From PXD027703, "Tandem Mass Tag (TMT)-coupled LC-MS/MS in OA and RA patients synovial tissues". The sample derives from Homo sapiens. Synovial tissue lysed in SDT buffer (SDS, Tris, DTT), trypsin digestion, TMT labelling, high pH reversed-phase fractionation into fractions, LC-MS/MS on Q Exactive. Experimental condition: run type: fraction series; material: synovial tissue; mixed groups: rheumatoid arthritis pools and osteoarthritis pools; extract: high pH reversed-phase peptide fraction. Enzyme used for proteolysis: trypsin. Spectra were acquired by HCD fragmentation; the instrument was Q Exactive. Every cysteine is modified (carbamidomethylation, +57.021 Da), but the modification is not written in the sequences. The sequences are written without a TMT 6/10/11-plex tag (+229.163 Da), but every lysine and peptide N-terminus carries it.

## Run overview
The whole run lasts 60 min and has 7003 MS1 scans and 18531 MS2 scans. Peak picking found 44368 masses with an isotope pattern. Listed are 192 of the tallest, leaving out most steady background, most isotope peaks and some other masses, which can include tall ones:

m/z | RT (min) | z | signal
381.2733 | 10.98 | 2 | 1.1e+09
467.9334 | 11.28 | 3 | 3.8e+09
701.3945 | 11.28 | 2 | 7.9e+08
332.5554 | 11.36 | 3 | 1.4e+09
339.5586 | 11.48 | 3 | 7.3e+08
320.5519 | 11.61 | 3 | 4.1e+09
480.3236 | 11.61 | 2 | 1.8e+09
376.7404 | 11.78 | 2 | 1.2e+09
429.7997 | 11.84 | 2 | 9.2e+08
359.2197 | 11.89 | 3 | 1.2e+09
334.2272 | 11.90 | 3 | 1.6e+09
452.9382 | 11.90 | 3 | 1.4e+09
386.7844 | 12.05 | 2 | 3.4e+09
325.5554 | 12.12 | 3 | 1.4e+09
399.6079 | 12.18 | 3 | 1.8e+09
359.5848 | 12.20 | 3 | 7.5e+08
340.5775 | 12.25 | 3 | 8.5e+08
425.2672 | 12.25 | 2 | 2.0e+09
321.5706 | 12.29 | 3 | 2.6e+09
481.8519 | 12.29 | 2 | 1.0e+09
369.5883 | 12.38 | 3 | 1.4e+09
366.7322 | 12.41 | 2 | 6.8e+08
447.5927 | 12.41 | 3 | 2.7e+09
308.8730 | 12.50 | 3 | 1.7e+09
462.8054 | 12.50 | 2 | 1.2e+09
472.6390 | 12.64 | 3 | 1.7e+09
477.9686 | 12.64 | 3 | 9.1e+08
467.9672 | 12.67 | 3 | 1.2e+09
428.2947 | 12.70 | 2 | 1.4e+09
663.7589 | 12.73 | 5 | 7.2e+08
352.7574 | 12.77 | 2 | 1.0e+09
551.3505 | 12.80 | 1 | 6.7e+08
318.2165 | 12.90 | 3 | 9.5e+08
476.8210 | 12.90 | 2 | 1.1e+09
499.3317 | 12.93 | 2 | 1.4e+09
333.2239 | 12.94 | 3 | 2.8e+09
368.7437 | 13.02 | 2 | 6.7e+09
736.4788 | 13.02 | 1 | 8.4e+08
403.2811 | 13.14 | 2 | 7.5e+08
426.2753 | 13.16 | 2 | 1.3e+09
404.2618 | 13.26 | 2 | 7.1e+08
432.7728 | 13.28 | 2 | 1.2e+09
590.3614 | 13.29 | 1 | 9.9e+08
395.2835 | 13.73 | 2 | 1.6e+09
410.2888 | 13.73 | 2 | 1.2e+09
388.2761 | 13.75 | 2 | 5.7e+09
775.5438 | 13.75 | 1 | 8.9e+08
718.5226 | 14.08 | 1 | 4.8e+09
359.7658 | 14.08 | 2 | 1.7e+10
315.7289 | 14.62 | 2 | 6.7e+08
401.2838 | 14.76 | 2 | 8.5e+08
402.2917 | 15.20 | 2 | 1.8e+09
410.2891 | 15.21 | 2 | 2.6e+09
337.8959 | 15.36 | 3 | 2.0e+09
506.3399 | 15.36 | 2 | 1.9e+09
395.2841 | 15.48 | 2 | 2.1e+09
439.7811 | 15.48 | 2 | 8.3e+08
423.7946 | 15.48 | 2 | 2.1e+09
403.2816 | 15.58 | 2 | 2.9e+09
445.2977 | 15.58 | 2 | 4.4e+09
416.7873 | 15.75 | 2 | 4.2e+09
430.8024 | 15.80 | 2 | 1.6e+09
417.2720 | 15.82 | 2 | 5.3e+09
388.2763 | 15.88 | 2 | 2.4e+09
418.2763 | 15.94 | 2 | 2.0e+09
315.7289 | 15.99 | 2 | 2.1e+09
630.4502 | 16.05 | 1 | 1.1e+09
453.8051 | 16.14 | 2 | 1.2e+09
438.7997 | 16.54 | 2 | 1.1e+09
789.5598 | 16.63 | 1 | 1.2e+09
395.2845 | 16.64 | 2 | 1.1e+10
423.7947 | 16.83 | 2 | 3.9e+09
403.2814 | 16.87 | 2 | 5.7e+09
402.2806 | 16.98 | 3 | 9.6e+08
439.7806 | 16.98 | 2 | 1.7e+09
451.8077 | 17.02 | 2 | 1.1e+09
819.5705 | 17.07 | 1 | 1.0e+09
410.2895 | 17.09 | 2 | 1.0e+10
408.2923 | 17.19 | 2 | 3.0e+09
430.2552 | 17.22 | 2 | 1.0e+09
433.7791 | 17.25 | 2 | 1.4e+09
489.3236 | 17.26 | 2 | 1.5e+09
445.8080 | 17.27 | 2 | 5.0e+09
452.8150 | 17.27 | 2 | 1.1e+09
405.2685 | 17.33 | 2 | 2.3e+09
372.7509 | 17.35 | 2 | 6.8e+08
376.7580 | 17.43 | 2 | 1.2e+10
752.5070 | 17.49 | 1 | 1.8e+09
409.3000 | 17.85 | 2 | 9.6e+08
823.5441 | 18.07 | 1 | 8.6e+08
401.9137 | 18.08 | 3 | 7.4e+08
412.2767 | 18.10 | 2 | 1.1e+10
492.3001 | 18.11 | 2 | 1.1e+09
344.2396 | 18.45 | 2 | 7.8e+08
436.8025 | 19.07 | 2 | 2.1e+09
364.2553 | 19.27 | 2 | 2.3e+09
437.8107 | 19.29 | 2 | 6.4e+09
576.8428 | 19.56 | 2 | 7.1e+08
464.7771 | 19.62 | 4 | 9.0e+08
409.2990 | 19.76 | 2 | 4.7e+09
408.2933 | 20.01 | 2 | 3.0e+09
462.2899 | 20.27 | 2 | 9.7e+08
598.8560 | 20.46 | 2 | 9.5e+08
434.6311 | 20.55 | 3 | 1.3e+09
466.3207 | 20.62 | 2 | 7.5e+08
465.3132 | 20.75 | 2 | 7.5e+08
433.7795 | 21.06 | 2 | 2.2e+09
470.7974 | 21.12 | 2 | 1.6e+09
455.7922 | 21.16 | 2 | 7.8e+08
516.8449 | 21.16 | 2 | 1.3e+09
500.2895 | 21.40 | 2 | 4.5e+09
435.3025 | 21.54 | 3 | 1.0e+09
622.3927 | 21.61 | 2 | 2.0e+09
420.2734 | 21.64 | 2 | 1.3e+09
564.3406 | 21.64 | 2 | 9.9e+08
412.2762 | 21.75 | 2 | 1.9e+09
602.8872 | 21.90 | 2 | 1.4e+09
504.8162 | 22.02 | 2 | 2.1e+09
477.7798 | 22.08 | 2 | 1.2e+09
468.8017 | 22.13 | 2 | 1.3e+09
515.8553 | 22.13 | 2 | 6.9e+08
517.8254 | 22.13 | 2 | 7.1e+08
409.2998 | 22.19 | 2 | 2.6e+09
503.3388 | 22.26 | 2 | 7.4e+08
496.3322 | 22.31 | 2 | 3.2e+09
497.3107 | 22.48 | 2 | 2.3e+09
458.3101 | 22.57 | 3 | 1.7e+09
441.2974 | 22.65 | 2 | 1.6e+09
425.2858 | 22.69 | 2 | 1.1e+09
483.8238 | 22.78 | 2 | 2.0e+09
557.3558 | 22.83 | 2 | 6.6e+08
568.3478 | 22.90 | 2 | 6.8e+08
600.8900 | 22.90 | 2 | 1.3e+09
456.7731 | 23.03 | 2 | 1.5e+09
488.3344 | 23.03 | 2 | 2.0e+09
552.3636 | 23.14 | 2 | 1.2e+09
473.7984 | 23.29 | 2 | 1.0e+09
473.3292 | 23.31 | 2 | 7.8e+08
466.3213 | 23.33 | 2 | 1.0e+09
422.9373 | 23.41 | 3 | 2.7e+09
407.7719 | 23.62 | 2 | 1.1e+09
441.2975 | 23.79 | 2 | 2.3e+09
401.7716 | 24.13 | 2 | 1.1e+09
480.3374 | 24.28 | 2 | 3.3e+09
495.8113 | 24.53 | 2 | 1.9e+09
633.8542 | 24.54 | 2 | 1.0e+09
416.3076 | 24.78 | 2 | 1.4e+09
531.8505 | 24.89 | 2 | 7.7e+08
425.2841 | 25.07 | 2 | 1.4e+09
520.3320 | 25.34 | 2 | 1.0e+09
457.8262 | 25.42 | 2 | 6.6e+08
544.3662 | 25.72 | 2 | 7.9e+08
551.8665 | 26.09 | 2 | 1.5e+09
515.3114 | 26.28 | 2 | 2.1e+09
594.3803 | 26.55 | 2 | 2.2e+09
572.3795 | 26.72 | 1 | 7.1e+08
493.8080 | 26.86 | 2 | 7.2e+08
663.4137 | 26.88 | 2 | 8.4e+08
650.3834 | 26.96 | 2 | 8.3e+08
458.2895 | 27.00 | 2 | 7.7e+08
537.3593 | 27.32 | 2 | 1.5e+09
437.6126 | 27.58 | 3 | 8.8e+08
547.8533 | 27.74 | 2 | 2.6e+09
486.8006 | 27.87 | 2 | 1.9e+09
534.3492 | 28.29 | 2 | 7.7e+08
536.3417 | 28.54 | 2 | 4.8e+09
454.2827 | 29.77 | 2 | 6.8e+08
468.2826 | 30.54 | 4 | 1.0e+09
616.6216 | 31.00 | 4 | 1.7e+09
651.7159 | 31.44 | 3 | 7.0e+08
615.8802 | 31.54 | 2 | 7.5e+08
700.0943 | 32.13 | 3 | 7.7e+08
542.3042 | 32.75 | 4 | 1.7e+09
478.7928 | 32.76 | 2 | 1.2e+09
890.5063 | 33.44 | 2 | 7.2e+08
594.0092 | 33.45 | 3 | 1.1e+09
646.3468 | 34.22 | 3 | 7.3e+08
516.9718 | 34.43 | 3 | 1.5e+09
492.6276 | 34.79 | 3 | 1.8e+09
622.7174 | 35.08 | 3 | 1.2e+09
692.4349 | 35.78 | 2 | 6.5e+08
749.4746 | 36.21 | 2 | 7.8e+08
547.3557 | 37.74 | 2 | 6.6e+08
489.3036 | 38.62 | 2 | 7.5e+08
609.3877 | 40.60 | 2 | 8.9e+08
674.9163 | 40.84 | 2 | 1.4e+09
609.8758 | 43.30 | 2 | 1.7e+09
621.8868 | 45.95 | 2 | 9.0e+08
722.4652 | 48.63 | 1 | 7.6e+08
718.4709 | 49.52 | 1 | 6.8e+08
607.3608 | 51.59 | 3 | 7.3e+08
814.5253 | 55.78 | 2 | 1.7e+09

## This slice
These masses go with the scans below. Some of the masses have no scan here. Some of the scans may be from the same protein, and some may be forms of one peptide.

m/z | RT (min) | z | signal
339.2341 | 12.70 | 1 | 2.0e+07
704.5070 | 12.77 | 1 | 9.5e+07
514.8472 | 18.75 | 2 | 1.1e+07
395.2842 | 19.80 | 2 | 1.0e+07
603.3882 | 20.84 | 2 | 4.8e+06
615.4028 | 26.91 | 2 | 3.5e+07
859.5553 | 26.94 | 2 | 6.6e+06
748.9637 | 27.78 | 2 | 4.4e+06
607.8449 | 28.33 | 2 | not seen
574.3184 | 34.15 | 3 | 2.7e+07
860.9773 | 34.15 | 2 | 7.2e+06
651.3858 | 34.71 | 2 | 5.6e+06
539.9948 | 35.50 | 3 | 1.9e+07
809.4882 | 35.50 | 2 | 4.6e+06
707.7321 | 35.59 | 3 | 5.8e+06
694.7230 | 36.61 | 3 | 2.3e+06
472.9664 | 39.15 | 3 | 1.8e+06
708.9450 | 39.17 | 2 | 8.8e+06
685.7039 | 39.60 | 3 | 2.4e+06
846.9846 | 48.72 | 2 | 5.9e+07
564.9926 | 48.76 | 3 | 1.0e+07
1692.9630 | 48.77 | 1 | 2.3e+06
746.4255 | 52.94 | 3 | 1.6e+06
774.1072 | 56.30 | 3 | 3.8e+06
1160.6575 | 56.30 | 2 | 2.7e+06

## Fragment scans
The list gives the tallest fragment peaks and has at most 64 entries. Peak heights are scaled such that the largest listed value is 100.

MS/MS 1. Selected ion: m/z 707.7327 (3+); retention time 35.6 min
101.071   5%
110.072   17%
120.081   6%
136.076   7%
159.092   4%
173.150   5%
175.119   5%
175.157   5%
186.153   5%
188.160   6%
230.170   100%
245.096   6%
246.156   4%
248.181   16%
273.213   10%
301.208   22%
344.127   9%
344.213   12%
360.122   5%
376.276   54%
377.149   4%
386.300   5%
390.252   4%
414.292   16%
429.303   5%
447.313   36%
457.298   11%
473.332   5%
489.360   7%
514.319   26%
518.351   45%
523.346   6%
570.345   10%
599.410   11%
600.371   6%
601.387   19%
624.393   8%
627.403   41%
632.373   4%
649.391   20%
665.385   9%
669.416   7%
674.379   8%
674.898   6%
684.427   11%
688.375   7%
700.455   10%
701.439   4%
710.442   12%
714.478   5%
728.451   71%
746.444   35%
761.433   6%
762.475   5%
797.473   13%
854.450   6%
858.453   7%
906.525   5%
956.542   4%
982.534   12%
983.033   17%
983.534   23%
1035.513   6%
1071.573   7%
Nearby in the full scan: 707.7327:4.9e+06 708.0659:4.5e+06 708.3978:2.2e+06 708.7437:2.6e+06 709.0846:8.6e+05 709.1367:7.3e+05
Fragment matches: 230.170 cleaved tag | 376.276 y1 | 746.444 y4 | 301.208 b1 | 649.391 y3 | 414.292 b2 | 273.213 a1 | 688.375 b7++ | 489.360 y2 | 858.453 b5 | 854.450 y9++ | 600.371 b3 | 386.300 a2 | 632.373 y6++ | 159.092 Imm-W
Best candidate: ALWEECKPCLK
Confidence: 99%
Also possible: n/a
From: Clusterin (CLU, P10909)

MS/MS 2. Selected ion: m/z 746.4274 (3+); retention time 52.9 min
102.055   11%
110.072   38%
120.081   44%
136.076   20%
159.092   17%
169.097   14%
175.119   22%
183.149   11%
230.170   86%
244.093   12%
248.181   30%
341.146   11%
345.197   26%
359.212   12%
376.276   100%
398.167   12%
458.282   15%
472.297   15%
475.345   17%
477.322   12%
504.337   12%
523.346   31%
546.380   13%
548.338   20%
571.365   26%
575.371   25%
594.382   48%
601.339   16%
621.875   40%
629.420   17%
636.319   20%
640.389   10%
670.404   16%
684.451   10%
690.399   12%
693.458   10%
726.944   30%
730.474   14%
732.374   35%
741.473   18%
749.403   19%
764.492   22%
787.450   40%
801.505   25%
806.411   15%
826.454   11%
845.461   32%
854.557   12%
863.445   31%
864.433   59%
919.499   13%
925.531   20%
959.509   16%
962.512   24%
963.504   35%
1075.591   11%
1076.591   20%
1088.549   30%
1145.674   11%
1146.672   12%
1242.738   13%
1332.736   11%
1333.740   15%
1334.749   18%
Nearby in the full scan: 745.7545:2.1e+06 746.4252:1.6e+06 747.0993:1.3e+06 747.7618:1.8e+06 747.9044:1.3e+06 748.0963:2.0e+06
Fragment matches: 376.276 y1 | 230.170 cleaved tag | 594.382 y3 | 120.081 Imm-F | 863.445 b6 | 523.346 y2 | 962.512 b7 | 764.492 y5 | 636.319 b4 | 136.076 Imm-Y | 749.403 b5 | 359.212 b1 | 1075.591 b8 | 102.055 Imm-E
Best candidate: EYGGLNVLVNNAAVAFK
Confidence: 99%
Also possible: n/a
From: Carbonyl reductase [NADPH] 3 (CBR3, O75828)

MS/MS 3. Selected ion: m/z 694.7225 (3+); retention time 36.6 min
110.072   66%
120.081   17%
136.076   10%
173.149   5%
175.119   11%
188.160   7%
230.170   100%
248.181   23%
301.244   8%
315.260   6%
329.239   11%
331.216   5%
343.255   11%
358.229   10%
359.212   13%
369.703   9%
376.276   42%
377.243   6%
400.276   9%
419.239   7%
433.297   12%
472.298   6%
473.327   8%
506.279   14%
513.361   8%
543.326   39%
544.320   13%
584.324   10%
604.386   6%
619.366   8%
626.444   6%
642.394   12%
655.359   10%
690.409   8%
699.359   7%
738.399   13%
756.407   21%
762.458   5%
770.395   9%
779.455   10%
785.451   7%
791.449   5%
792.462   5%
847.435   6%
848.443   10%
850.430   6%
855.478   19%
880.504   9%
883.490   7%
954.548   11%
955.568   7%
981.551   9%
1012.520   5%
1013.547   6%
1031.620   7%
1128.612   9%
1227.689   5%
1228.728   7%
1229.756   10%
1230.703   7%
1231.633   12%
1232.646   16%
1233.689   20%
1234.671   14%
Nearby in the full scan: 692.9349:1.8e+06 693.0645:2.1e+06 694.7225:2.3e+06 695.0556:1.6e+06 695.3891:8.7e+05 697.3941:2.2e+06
Fragment matches: 230.170 cleaved tag | 110.072 Imm-H | 543.326 y5 | 756.407 b5 | 855.478 b6 | 120.081 Imm-F | 738.399 b5-H2O | 359.212 b1 | 642.394 y6 | 175.119 y1 | 954.548 b7 | 584.324 b3 | 655.359 b4 | 779.455 y7 | 1128.612 y10 | 880.504 y8 | 981.551 y9 | 1227.689 y11 | 331.216 a1
Best candidate: EPQATVVFTTHVPTLGR
Confidence: 99%
Also possible: n/a
From: Laminin subunit alpha-5 (LAMA5, O15230)

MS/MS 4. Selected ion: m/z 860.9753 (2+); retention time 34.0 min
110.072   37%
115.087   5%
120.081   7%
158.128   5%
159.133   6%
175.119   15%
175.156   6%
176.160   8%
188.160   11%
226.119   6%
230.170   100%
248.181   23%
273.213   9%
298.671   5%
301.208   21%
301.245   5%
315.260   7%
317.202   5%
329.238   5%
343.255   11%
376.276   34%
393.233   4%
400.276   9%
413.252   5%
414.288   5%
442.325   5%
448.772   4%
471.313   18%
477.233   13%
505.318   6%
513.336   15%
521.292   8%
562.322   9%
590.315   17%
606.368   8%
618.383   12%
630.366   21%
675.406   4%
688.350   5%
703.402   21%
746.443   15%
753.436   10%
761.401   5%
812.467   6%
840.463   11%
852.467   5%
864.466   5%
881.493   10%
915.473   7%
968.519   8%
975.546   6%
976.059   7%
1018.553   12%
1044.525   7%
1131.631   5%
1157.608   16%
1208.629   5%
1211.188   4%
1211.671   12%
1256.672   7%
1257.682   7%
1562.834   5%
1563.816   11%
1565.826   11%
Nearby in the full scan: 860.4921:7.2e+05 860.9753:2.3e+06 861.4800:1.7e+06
Fragment matches: 230.170 cleaved tag | 110.072 Imm-H | 376.276 y1 | 703.402 b4 | 590.315 b3 | 477.233 b2 | 1018.553 y6 | 840.463 b5 | 881.493 y5 | 753.436 y4 | 562.322 a3 | 606.368 y3 | 968.519 b6 | 120.081 Imm-F | 505.318 y2 | 812.467 a5 | 864.466 y5-NH3 | 1131.631 y7 | 852.467 precursor-NH3++ | 317.202 b1 | 675.406 a4
Best candidate: SCLLHQFTEK
Confidence: 99%
Also possible: n/a
From: Ras-related protein Rab-14 (RAB14, P61106)

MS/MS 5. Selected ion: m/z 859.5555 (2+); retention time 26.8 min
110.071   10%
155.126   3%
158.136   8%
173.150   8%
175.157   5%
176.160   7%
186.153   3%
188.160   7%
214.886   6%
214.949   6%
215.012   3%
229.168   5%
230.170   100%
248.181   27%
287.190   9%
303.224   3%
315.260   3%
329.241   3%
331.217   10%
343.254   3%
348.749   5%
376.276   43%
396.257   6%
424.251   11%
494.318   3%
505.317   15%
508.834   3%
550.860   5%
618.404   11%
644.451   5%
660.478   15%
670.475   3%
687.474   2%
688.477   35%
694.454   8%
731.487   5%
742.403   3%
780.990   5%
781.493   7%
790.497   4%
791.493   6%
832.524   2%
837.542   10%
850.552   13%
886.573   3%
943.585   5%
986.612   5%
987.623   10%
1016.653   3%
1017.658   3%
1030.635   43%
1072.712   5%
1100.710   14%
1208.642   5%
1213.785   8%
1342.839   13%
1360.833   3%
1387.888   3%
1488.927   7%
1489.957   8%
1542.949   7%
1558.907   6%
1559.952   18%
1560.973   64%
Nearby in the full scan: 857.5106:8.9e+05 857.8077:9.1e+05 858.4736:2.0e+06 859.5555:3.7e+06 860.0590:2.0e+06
Fragment matches: 230.170 cleaved tag | 376.276 y1 | 1030.635 y7 | 688.477 b2 | 505.317 y2 | 660.478 a2 | 1100.710 b6 | 850.552 precursor-H2O++ | 1342.839 b8 | 618.404 y3 | 987.623 b5 | 331.217 b1 | 694.454 y8++ | 1213.785 b7 | 550.860 b6++ | 1072.712 a6 | 731.487 y4 | 886.573 b4 | 303.224 a1 | 670.475 b2-H2O | 494.318 b5++ | 1387.888 y8 | 832.524 y5
Best candidate: TKPTTIIEK
Confidence: 99%
Also possible: n/a
From: Fatty acid-binding protein, heart (FABP3, P05413)

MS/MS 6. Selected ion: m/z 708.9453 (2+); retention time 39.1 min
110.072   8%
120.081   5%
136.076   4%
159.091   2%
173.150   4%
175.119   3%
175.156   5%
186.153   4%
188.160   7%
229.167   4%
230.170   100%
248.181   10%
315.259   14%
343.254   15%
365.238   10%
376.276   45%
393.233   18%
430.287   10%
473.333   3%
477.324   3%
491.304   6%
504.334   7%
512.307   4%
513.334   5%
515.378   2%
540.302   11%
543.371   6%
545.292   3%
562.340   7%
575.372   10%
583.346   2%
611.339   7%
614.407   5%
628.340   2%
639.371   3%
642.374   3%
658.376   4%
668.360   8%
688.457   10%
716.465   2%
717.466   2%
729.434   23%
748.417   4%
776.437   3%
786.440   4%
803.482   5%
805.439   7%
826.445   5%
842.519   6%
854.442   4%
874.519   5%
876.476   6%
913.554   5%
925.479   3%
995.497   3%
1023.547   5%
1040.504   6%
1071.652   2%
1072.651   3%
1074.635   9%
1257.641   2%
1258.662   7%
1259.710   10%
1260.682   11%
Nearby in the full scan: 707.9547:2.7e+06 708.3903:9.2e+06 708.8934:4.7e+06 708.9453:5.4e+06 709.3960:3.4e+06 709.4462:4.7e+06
Fragment matches: 230.170 cleaved tag | 376.276 y1 | 729.434 b5 | 343.254 b1 | 315.259 a1 | 575.372 y3 | 430.287 b2 | 688.457 y4 | 1074.635 y8 | 504.334 y2 | 543.371 b3 | 842.519 b6 | 874.519 y6 | 803.482 y5 | 614.407 b4 | 913.554 b7 | 515.378 a3
Best candidate: ISLADIAQK
Confidence: 99%
Also possible: n/a
From: 26S proteasome non-ATPase regulatory subunit 3 (PSMD3, O43242)
Likely co-fragmented peptide: YFAGWADK, charge 2, m/z 708.39; its peaks: 491.304 y2 | 540.302 b2 | 562.340 y3 | 611.339 b3 | 668.360 b4 | 748.417 y4 | 805.439 y5 | 854.442 b5 | 876.476 y6 | 925.479 b6 | 1023.547 y7 | 1040.504 b7

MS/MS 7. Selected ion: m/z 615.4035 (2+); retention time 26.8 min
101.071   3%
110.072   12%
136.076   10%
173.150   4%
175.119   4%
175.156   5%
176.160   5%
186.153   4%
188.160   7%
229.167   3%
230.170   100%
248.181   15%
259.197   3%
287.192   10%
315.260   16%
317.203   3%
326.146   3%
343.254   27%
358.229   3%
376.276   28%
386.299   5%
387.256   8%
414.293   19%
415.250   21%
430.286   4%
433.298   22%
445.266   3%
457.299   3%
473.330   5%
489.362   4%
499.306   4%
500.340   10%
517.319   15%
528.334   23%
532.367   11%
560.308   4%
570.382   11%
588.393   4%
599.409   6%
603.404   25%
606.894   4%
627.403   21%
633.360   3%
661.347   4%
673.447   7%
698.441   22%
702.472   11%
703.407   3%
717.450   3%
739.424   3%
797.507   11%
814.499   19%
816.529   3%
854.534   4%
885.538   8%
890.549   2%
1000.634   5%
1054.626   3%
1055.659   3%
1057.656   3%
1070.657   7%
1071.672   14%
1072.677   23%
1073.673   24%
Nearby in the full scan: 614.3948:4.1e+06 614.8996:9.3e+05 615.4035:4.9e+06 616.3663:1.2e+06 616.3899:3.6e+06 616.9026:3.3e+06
Fragment matches: 230.170 cleaved tag | 376.276 y1 | 603.404 y4 | 528.334 b3 | 698.441 b5 | 433.298 y2 | 415.250 b2 | 627.403 b4 | 532.367 y3 | 797.507 b6 | 702.472 y5 | 287.192 b1 | 500.340 a3 | 387.256 a2 | 599.409 a4 | 606.894 precursor-NH3++ | 854.534 b7 | 259.197 a1 | 101.071 Imm-Q
Best candidate: GQLVAVGK
Confidence: 99%
Also possible: n/a
From: CD109 antigen (CD109, Q6YHK3)

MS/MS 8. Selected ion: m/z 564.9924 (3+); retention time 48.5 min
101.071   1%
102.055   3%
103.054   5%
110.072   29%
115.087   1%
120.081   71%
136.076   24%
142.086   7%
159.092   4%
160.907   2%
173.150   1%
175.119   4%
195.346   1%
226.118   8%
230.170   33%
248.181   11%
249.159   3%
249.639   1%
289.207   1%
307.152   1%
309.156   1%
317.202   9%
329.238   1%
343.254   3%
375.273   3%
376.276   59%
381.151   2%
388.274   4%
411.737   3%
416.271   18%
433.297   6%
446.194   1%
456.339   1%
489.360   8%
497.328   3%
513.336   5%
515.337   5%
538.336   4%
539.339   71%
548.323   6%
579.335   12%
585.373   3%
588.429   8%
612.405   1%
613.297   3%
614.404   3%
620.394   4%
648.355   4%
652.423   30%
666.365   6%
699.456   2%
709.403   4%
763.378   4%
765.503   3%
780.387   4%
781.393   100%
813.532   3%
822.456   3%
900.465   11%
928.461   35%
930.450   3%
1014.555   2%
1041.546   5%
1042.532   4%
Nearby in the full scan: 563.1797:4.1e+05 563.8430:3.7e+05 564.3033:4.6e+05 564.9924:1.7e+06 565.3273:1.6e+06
Fragment matches: 781.393 b5 | 120.081 Imm-F | 539.339 y2 | 376.276 y1 | 928.461 b6 | 230.170 cleaved tag | 652.423 y3 | 136.076 Imm-Y | 416.271 b2 | 579.335 b3 | 900.465 a6 | 317.202 b1 | 666.365 b4 | 1041.546 b7 | 763.378 b5-H2O | 648.355 b4-H2O | 388.274 a2 | 765.503 y4 | 289.207 a1
Best candidate: SVYSDFLLYK
Confidence: 99%
Also possible: n/a
From: Cathepsin B (CTSB, P07858)

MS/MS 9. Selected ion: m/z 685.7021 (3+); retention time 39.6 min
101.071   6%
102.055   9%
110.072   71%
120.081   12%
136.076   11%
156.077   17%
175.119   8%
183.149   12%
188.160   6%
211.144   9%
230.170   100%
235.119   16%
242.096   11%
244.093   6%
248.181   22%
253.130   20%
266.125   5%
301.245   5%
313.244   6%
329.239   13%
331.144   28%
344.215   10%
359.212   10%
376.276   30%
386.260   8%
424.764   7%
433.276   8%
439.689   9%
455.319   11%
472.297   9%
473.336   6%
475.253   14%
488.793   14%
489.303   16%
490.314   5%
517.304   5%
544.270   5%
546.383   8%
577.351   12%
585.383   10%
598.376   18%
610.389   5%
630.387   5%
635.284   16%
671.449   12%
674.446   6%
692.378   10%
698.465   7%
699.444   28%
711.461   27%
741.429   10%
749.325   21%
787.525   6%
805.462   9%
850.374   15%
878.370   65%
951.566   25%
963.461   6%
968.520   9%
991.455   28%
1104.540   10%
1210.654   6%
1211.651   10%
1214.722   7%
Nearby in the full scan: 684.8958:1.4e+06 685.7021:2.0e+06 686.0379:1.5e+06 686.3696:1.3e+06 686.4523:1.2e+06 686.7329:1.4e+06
Fragment matches: 230.170 cleaved tag | 110.072 Imm-H | 878.370 b5 | 991.455 b6 | 699.444 internal-PIMK | 951.566 y6 | 749.325 b4 | 253.130 y2 | 156.077 y1 | 235.119 y2-H2O | 635.284 b3 | 850.374 a5 | 475.253 b2 | 344.215 b1 | 741.429 y4 | 1104.540 b7 | 102.055 Imm-E | 963.461 a6 | 610.389 y3
Best candidate: NMCNELLPIMKPH
Confidence: 99%
Also possible: n/a
From: Carbonyl reductase [NADPH] 3 (CBR3, O75828)

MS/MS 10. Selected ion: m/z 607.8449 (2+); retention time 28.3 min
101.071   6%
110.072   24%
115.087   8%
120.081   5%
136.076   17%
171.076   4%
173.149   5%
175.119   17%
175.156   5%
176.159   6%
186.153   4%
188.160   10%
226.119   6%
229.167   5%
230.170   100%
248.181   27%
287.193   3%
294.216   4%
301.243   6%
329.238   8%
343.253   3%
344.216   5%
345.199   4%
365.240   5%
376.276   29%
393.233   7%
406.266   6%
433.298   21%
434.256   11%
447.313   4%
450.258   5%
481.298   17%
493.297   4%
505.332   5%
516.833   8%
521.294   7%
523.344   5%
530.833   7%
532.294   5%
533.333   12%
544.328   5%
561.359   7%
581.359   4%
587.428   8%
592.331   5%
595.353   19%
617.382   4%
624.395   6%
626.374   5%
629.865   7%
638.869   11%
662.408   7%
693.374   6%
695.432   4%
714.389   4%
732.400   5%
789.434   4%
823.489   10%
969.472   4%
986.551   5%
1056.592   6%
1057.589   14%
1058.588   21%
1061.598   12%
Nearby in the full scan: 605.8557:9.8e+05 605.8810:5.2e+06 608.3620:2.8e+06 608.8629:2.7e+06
Fragment matches: no ion series assigned
Best candidate: unidentified

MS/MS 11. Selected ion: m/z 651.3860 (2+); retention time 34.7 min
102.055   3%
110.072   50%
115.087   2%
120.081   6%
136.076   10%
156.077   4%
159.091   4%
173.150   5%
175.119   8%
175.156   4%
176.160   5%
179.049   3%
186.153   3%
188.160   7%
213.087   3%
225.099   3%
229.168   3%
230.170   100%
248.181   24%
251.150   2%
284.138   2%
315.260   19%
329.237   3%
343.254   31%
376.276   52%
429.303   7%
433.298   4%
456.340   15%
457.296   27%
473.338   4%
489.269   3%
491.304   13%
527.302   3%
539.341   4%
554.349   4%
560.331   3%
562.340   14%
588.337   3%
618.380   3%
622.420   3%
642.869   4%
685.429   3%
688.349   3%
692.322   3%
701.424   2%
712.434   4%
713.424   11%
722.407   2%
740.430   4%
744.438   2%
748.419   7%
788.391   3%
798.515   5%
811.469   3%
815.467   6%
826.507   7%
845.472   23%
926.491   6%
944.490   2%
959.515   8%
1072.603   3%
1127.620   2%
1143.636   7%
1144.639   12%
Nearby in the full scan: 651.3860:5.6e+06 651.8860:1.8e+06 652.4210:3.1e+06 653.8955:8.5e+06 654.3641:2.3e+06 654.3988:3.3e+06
Fragment matches: 230.170 cleaved tag | 376.276 y1 | 343.254 b1 | 457.296 b2 | 845.472 y5 | 315.260 a1 | 562.340 y3 | 491.304 y2 | 959.515 y6 | 429.303 a2 | 748.419 y4 | 926.491 b6 | 642.869 precursor-NH3++ | 740.430 b4 | 712.434 a4 | 159.091 Imm-W | 554.349 b3 | 811.469 b5
Best candidate: LNPWADK
Confidence: 99%
Also possible: n/a
From: Patatin-like phospholipase domain-containing protein 6 (PNPLA6, Q8IY17)

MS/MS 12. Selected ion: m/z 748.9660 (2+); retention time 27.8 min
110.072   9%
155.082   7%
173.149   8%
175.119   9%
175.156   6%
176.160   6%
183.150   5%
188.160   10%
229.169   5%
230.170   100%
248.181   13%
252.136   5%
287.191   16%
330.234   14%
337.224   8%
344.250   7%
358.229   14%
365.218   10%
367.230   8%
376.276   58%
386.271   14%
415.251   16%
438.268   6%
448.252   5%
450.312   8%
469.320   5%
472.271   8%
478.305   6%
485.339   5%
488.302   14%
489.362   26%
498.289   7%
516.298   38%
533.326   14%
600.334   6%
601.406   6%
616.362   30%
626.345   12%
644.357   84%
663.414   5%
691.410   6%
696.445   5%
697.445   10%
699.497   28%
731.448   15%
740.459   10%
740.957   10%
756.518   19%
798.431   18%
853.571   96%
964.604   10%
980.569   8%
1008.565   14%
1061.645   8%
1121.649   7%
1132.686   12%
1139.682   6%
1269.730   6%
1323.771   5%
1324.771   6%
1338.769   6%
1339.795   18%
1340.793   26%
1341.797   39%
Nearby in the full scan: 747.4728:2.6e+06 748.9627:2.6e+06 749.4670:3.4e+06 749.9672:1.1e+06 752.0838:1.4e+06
Fragment matches: 230.170 cleaved tag | 853.571 y6 | 644.357 b5 | 376.276 y1 | 516.298 b4 | 616.362 a5 | 699.497 y4 | 489.362 y2 | 756.518 y5 | 798.431 b7 | 287.191 b1 | 415.251 b3 | 533.326 y8-NH3++ | 488.302 a4 | 358.229 b2 | 1008.565 b9 | 330.234 a2 | 626.345 b5-H2O | 964.604 y7-NH3 | 365.218 internal-PGPL | 980.569 a9 | 155.082 internal-PG | 498.289 b4-H2O | 1121.649 b10 | 478.305 internal-PGPLL | 252.136 internal-PGP
Best candidate: GAGTQPGPLLK
Confidence: 99%
Also possible: n/a
From: Inter-alpha-trypsin inhibitor heavy chain H5 (ITIH5, Q86UX2)

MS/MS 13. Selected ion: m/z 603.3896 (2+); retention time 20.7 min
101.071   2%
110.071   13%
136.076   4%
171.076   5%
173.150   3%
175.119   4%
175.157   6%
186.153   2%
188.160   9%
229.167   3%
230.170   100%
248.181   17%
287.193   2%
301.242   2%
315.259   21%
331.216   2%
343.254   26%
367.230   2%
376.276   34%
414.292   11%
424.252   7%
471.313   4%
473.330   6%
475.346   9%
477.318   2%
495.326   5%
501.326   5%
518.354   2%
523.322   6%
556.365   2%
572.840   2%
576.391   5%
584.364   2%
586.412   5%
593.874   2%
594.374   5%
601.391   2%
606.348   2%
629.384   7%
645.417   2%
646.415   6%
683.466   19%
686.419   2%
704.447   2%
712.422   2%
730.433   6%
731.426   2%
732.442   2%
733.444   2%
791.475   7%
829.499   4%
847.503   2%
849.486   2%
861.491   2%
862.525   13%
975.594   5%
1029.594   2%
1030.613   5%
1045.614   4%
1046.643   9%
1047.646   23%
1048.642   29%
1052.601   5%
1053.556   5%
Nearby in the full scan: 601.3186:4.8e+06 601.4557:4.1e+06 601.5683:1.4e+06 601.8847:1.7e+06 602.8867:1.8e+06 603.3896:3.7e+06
Fragment matches: 230.170 cleaved tag | 376.276 y1 | 343.254 b1 | 315.259 a1 | 862.525 y6 | 414.292 b2 | 629.384 b4 | 791.475 y5 | 473.330 a3 | 501.326 b3 | 594.374 precursor-NH3++ | 576.391 y3 | 829.499 b6 | 601.391 a4 | 704.447 y4 | 101.071 Imm-Q | 593.874 precursor-H2O++
Best candidate: IASQLSK via the M+1 peak
Confidence: 95%
Also possible: n/a
From: Fibrous sheath-interacting protein 2 (FSIP2, Q5CZC0)

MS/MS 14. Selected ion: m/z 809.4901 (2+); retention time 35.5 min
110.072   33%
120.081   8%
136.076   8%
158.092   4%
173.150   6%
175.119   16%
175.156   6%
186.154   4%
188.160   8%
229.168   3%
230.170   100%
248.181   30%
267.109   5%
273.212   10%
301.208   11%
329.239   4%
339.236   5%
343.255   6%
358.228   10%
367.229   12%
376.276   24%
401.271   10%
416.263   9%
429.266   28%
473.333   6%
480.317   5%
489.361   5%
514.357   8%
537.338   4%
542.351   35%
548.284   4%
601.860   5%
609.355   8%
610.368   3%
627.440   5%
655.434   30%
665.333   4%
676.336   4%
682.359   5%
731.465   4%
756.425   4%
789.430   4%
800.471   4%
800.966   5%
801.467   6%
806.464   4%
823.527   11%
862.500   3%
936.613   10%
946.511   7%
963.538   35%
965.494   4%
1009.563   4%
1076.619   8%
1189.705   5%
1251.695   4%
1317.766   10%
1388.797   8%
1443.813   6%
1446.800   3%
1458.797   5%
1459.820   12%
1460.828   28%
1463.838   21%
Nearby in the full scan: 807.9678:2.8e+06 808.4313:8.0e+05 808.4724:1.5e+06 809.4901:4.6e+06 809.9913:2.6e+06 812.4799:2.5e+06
Fragment matches: 230.170 cleaved tag | 542.351 b4 | 963.538 y8 | 110.072 Imm-H | 655.434 b5 | 429.266 b3 | 175.119 y1 | 301.208 b1 | 823.527 b7 | 401.271 a3 | 273.212 a1 | 1317.766 y12 | 936.613 b8 | 358.228 b2 | 416.263 y3 | 1076.619 y9 | 514.357 a4 | 946.511 y8-NH3 | 801.467 precursor-NH3++ 13C | 1189.705 y10 | 682.359 y5 | 627.440 a5 | 800.966 precursor-NH3++ | 601.860 b10++ | 267.109 internal-HE | 665.333 y5-NH3 | 158.092 y1-NH3 | 537.338 b9++ | 548.284 internal-PAIHE
Best candidate: AGALLPAIHEQLR
Confidence: 99%
Also possible: n/a
From: Laminin subunit alpha-5 (LAMA5, O15230)

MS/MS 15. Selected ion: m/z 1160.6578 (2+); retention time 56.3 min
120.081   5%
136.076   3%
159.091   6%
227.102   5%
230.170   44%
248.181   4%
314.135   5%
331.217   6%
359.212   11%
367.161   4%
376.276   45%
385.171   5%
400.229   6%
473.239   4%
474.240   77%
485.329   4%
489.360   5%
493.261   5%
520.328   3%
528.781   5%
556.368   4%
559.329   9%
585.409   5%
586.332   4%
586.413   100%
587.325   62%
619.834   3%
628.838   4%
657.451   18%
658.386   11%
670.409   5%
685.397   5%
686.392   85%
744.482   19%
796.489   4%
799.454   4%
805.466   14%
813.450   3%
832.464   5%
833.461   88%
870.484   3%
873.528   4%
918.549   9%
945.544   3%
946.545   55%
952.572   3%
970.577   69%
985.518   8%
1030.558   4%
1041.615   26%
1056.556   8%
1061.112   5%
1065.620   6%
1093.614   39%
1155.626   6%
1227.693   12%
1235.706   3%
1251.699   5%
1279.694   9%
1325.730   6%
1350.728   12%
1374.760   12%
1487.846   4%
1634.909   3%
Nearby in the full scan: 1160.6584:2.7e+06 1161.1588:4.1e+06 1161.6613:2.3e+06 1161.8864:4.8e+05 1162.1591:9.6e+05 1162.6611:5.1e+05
Fragment matches: 586.413 y3 | 833.461 b5 | 686.392 b4 | 474.240 b2 | 970.577 y7 | 587.325 b3 | 946.545 b6 | 376.276 y1 | 230.170 cleaved tag | 1093.614 b7 | 1041.615 y8 | 744.482 y5 | 657.451 y4 | 805.466 a5 | 1374.760 y10 | 1350.728 b9 | 1227.693 y9 | 359.212 b1 | 1279.694 b8 | 918.549 a6 | 559.329 a3 | 331.217 a1 | 159.091 Imm-W | 1065.620 a7 | 489.360 y2 | 1251.699 a8 | 120.081 Imm-F | 385.171 internal-APES | 227.102 internal-PE | 314.135 internal-PES | 873.528 y6 | 1487.846 y11 | 1634.909 y12 | 952.572 y7-H2O
Best candidate: EDLVFIFWAPESAPLK
Confidence: 99%
Also possible: n/a
From: Cofilin-1 (CFL1, P23528) (or a close relative)

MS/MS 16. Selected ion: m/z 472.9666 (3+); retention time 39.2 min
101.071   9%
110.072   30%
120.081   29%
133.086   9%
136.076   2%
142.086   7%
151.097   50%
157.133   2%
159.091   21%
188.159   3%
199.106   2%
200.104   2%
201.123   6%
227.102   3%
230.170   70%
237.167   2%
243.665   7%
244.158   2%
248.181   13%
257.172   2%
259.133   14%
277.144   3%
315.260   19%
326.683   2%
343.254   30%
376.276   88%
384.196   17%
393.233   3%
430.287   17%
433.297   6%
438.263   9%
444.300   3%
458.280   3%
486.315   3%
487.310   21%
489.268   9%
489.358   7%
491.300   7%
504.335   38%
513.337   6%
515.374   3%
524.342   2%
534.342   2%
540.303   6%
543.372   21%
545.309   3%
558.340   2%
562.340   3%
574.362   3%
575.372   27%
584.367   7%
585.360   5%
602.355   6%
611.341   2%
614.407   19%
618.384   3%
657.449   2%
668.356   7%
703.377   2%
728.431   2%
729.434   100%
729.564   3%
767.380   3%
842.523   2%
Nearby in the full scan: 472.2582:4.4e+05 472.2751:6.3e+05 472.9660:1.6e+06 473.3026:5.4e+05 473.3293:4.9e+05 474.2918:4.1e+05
The same neutral mass as scan 6, at another charge and at about the same time. Shared peaks include that scan's b2, b3, b4, b5, b6, y1, y2 and y3.
Fragment matches: 729.434 b5 | 376.276 y1 | 230.170 cleaved tag | 504.335 y2 | 343.254 b1 | 575.372 y3 | 487.310 y2-NH3 | 543.372 b3 | 315.260 a1 | 614.407 b4 | 430.287 b2 | 101.071 Imm-Q | 201.123 internal-SL | 515.374 a3 | 200.104 internal-AQ | 842.523 b6 | 244.158 y2-NH3++ | 558.340 y3-NH3
Best candidate: ISLADIAQK
Confidence: 99%
Also possible: n/a
From: 26S proteasome non-ATPase regulatory subunit 3 (PSMD3, O43242)

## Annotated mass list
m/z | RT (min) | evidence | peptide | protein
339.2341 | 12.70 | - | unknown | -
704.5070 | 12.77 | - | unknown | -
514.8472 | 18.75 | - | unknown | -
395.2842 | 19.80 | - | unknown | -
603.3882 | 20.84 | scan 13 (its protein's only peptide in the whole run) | IASQLSK via the M+1 peak | FSIP2 (rests on one peptide)
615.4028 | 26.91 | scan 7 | GQLVAVGK | CD109
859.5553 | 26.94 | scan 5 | TKPTTIIEK | FABP3
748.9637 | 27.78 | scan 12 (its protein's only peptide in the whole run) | GAGTQPGPLLK | ITIH5 (rests on one peptide)
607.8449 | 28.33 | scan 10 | unknown | -
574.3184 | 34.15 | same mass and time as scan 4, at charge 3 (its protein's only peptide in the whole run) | SCLLHQFTEK | RAB14 (rests on one peptide)
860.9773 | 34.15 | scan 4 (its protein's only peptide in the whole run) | SCLLHQFTEK | RAB14 (rests on one peptide)
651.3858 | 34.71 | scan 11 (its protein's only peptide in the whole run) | LNPWADK | PNPLA6 (rests on one peptide)
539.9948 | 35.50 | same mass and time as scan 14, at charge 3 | AGALLPAIHEQLR | LAMA5
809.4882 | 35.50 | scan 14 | AGALLPAIHEQLR | LAMA5
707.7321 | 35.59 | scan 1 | ALWEECKPCLK | CLU
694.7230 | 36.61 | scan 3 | EPQATVVFTTHVPTLGR | LAMA5
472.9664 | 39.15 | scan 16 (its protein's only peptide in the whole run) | ISLADIAQK | PSMD3 (rests on one peptide)
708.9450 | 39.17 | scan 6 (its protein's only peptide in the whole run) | ISLADIAQK | PSMD3 (rests on one peptide)
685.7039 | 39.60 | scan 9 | NMCNELLPIMKPH | CBR3
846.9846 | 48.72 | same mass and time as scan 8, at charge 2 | SVYSDFLLYK | CTSB
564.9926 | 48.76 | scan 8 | SVYSDFLLYK | CTSB
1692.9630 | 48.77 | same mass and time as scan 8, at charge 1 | SVYSDFLLYK | CTSB
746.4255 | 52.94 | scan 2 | EYGGLNVLVNNAAVAFK | CBR3
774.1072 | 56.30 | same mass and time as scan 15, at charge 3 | EDLVFIFWAPESAPLK | CFL1 (or a close relative)
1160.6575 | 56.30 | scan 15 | EDLVFIFWAPESAPLK | CFL1 (or a close relative)

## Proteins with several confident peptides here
- Scans 2 and 9: 2 peptides of Carbonyl reductase [NADPH] 3 (CBR3, O75828). These scans cover residues 80-96 and 120-132 of its 277 residues.
- Scans 3 and 14: 2 peptides of Laminin subunit alpha-5 (LAMA5, O15230). These scans cover residues 1282-1298 and 2181-2193 of its 3695 residues.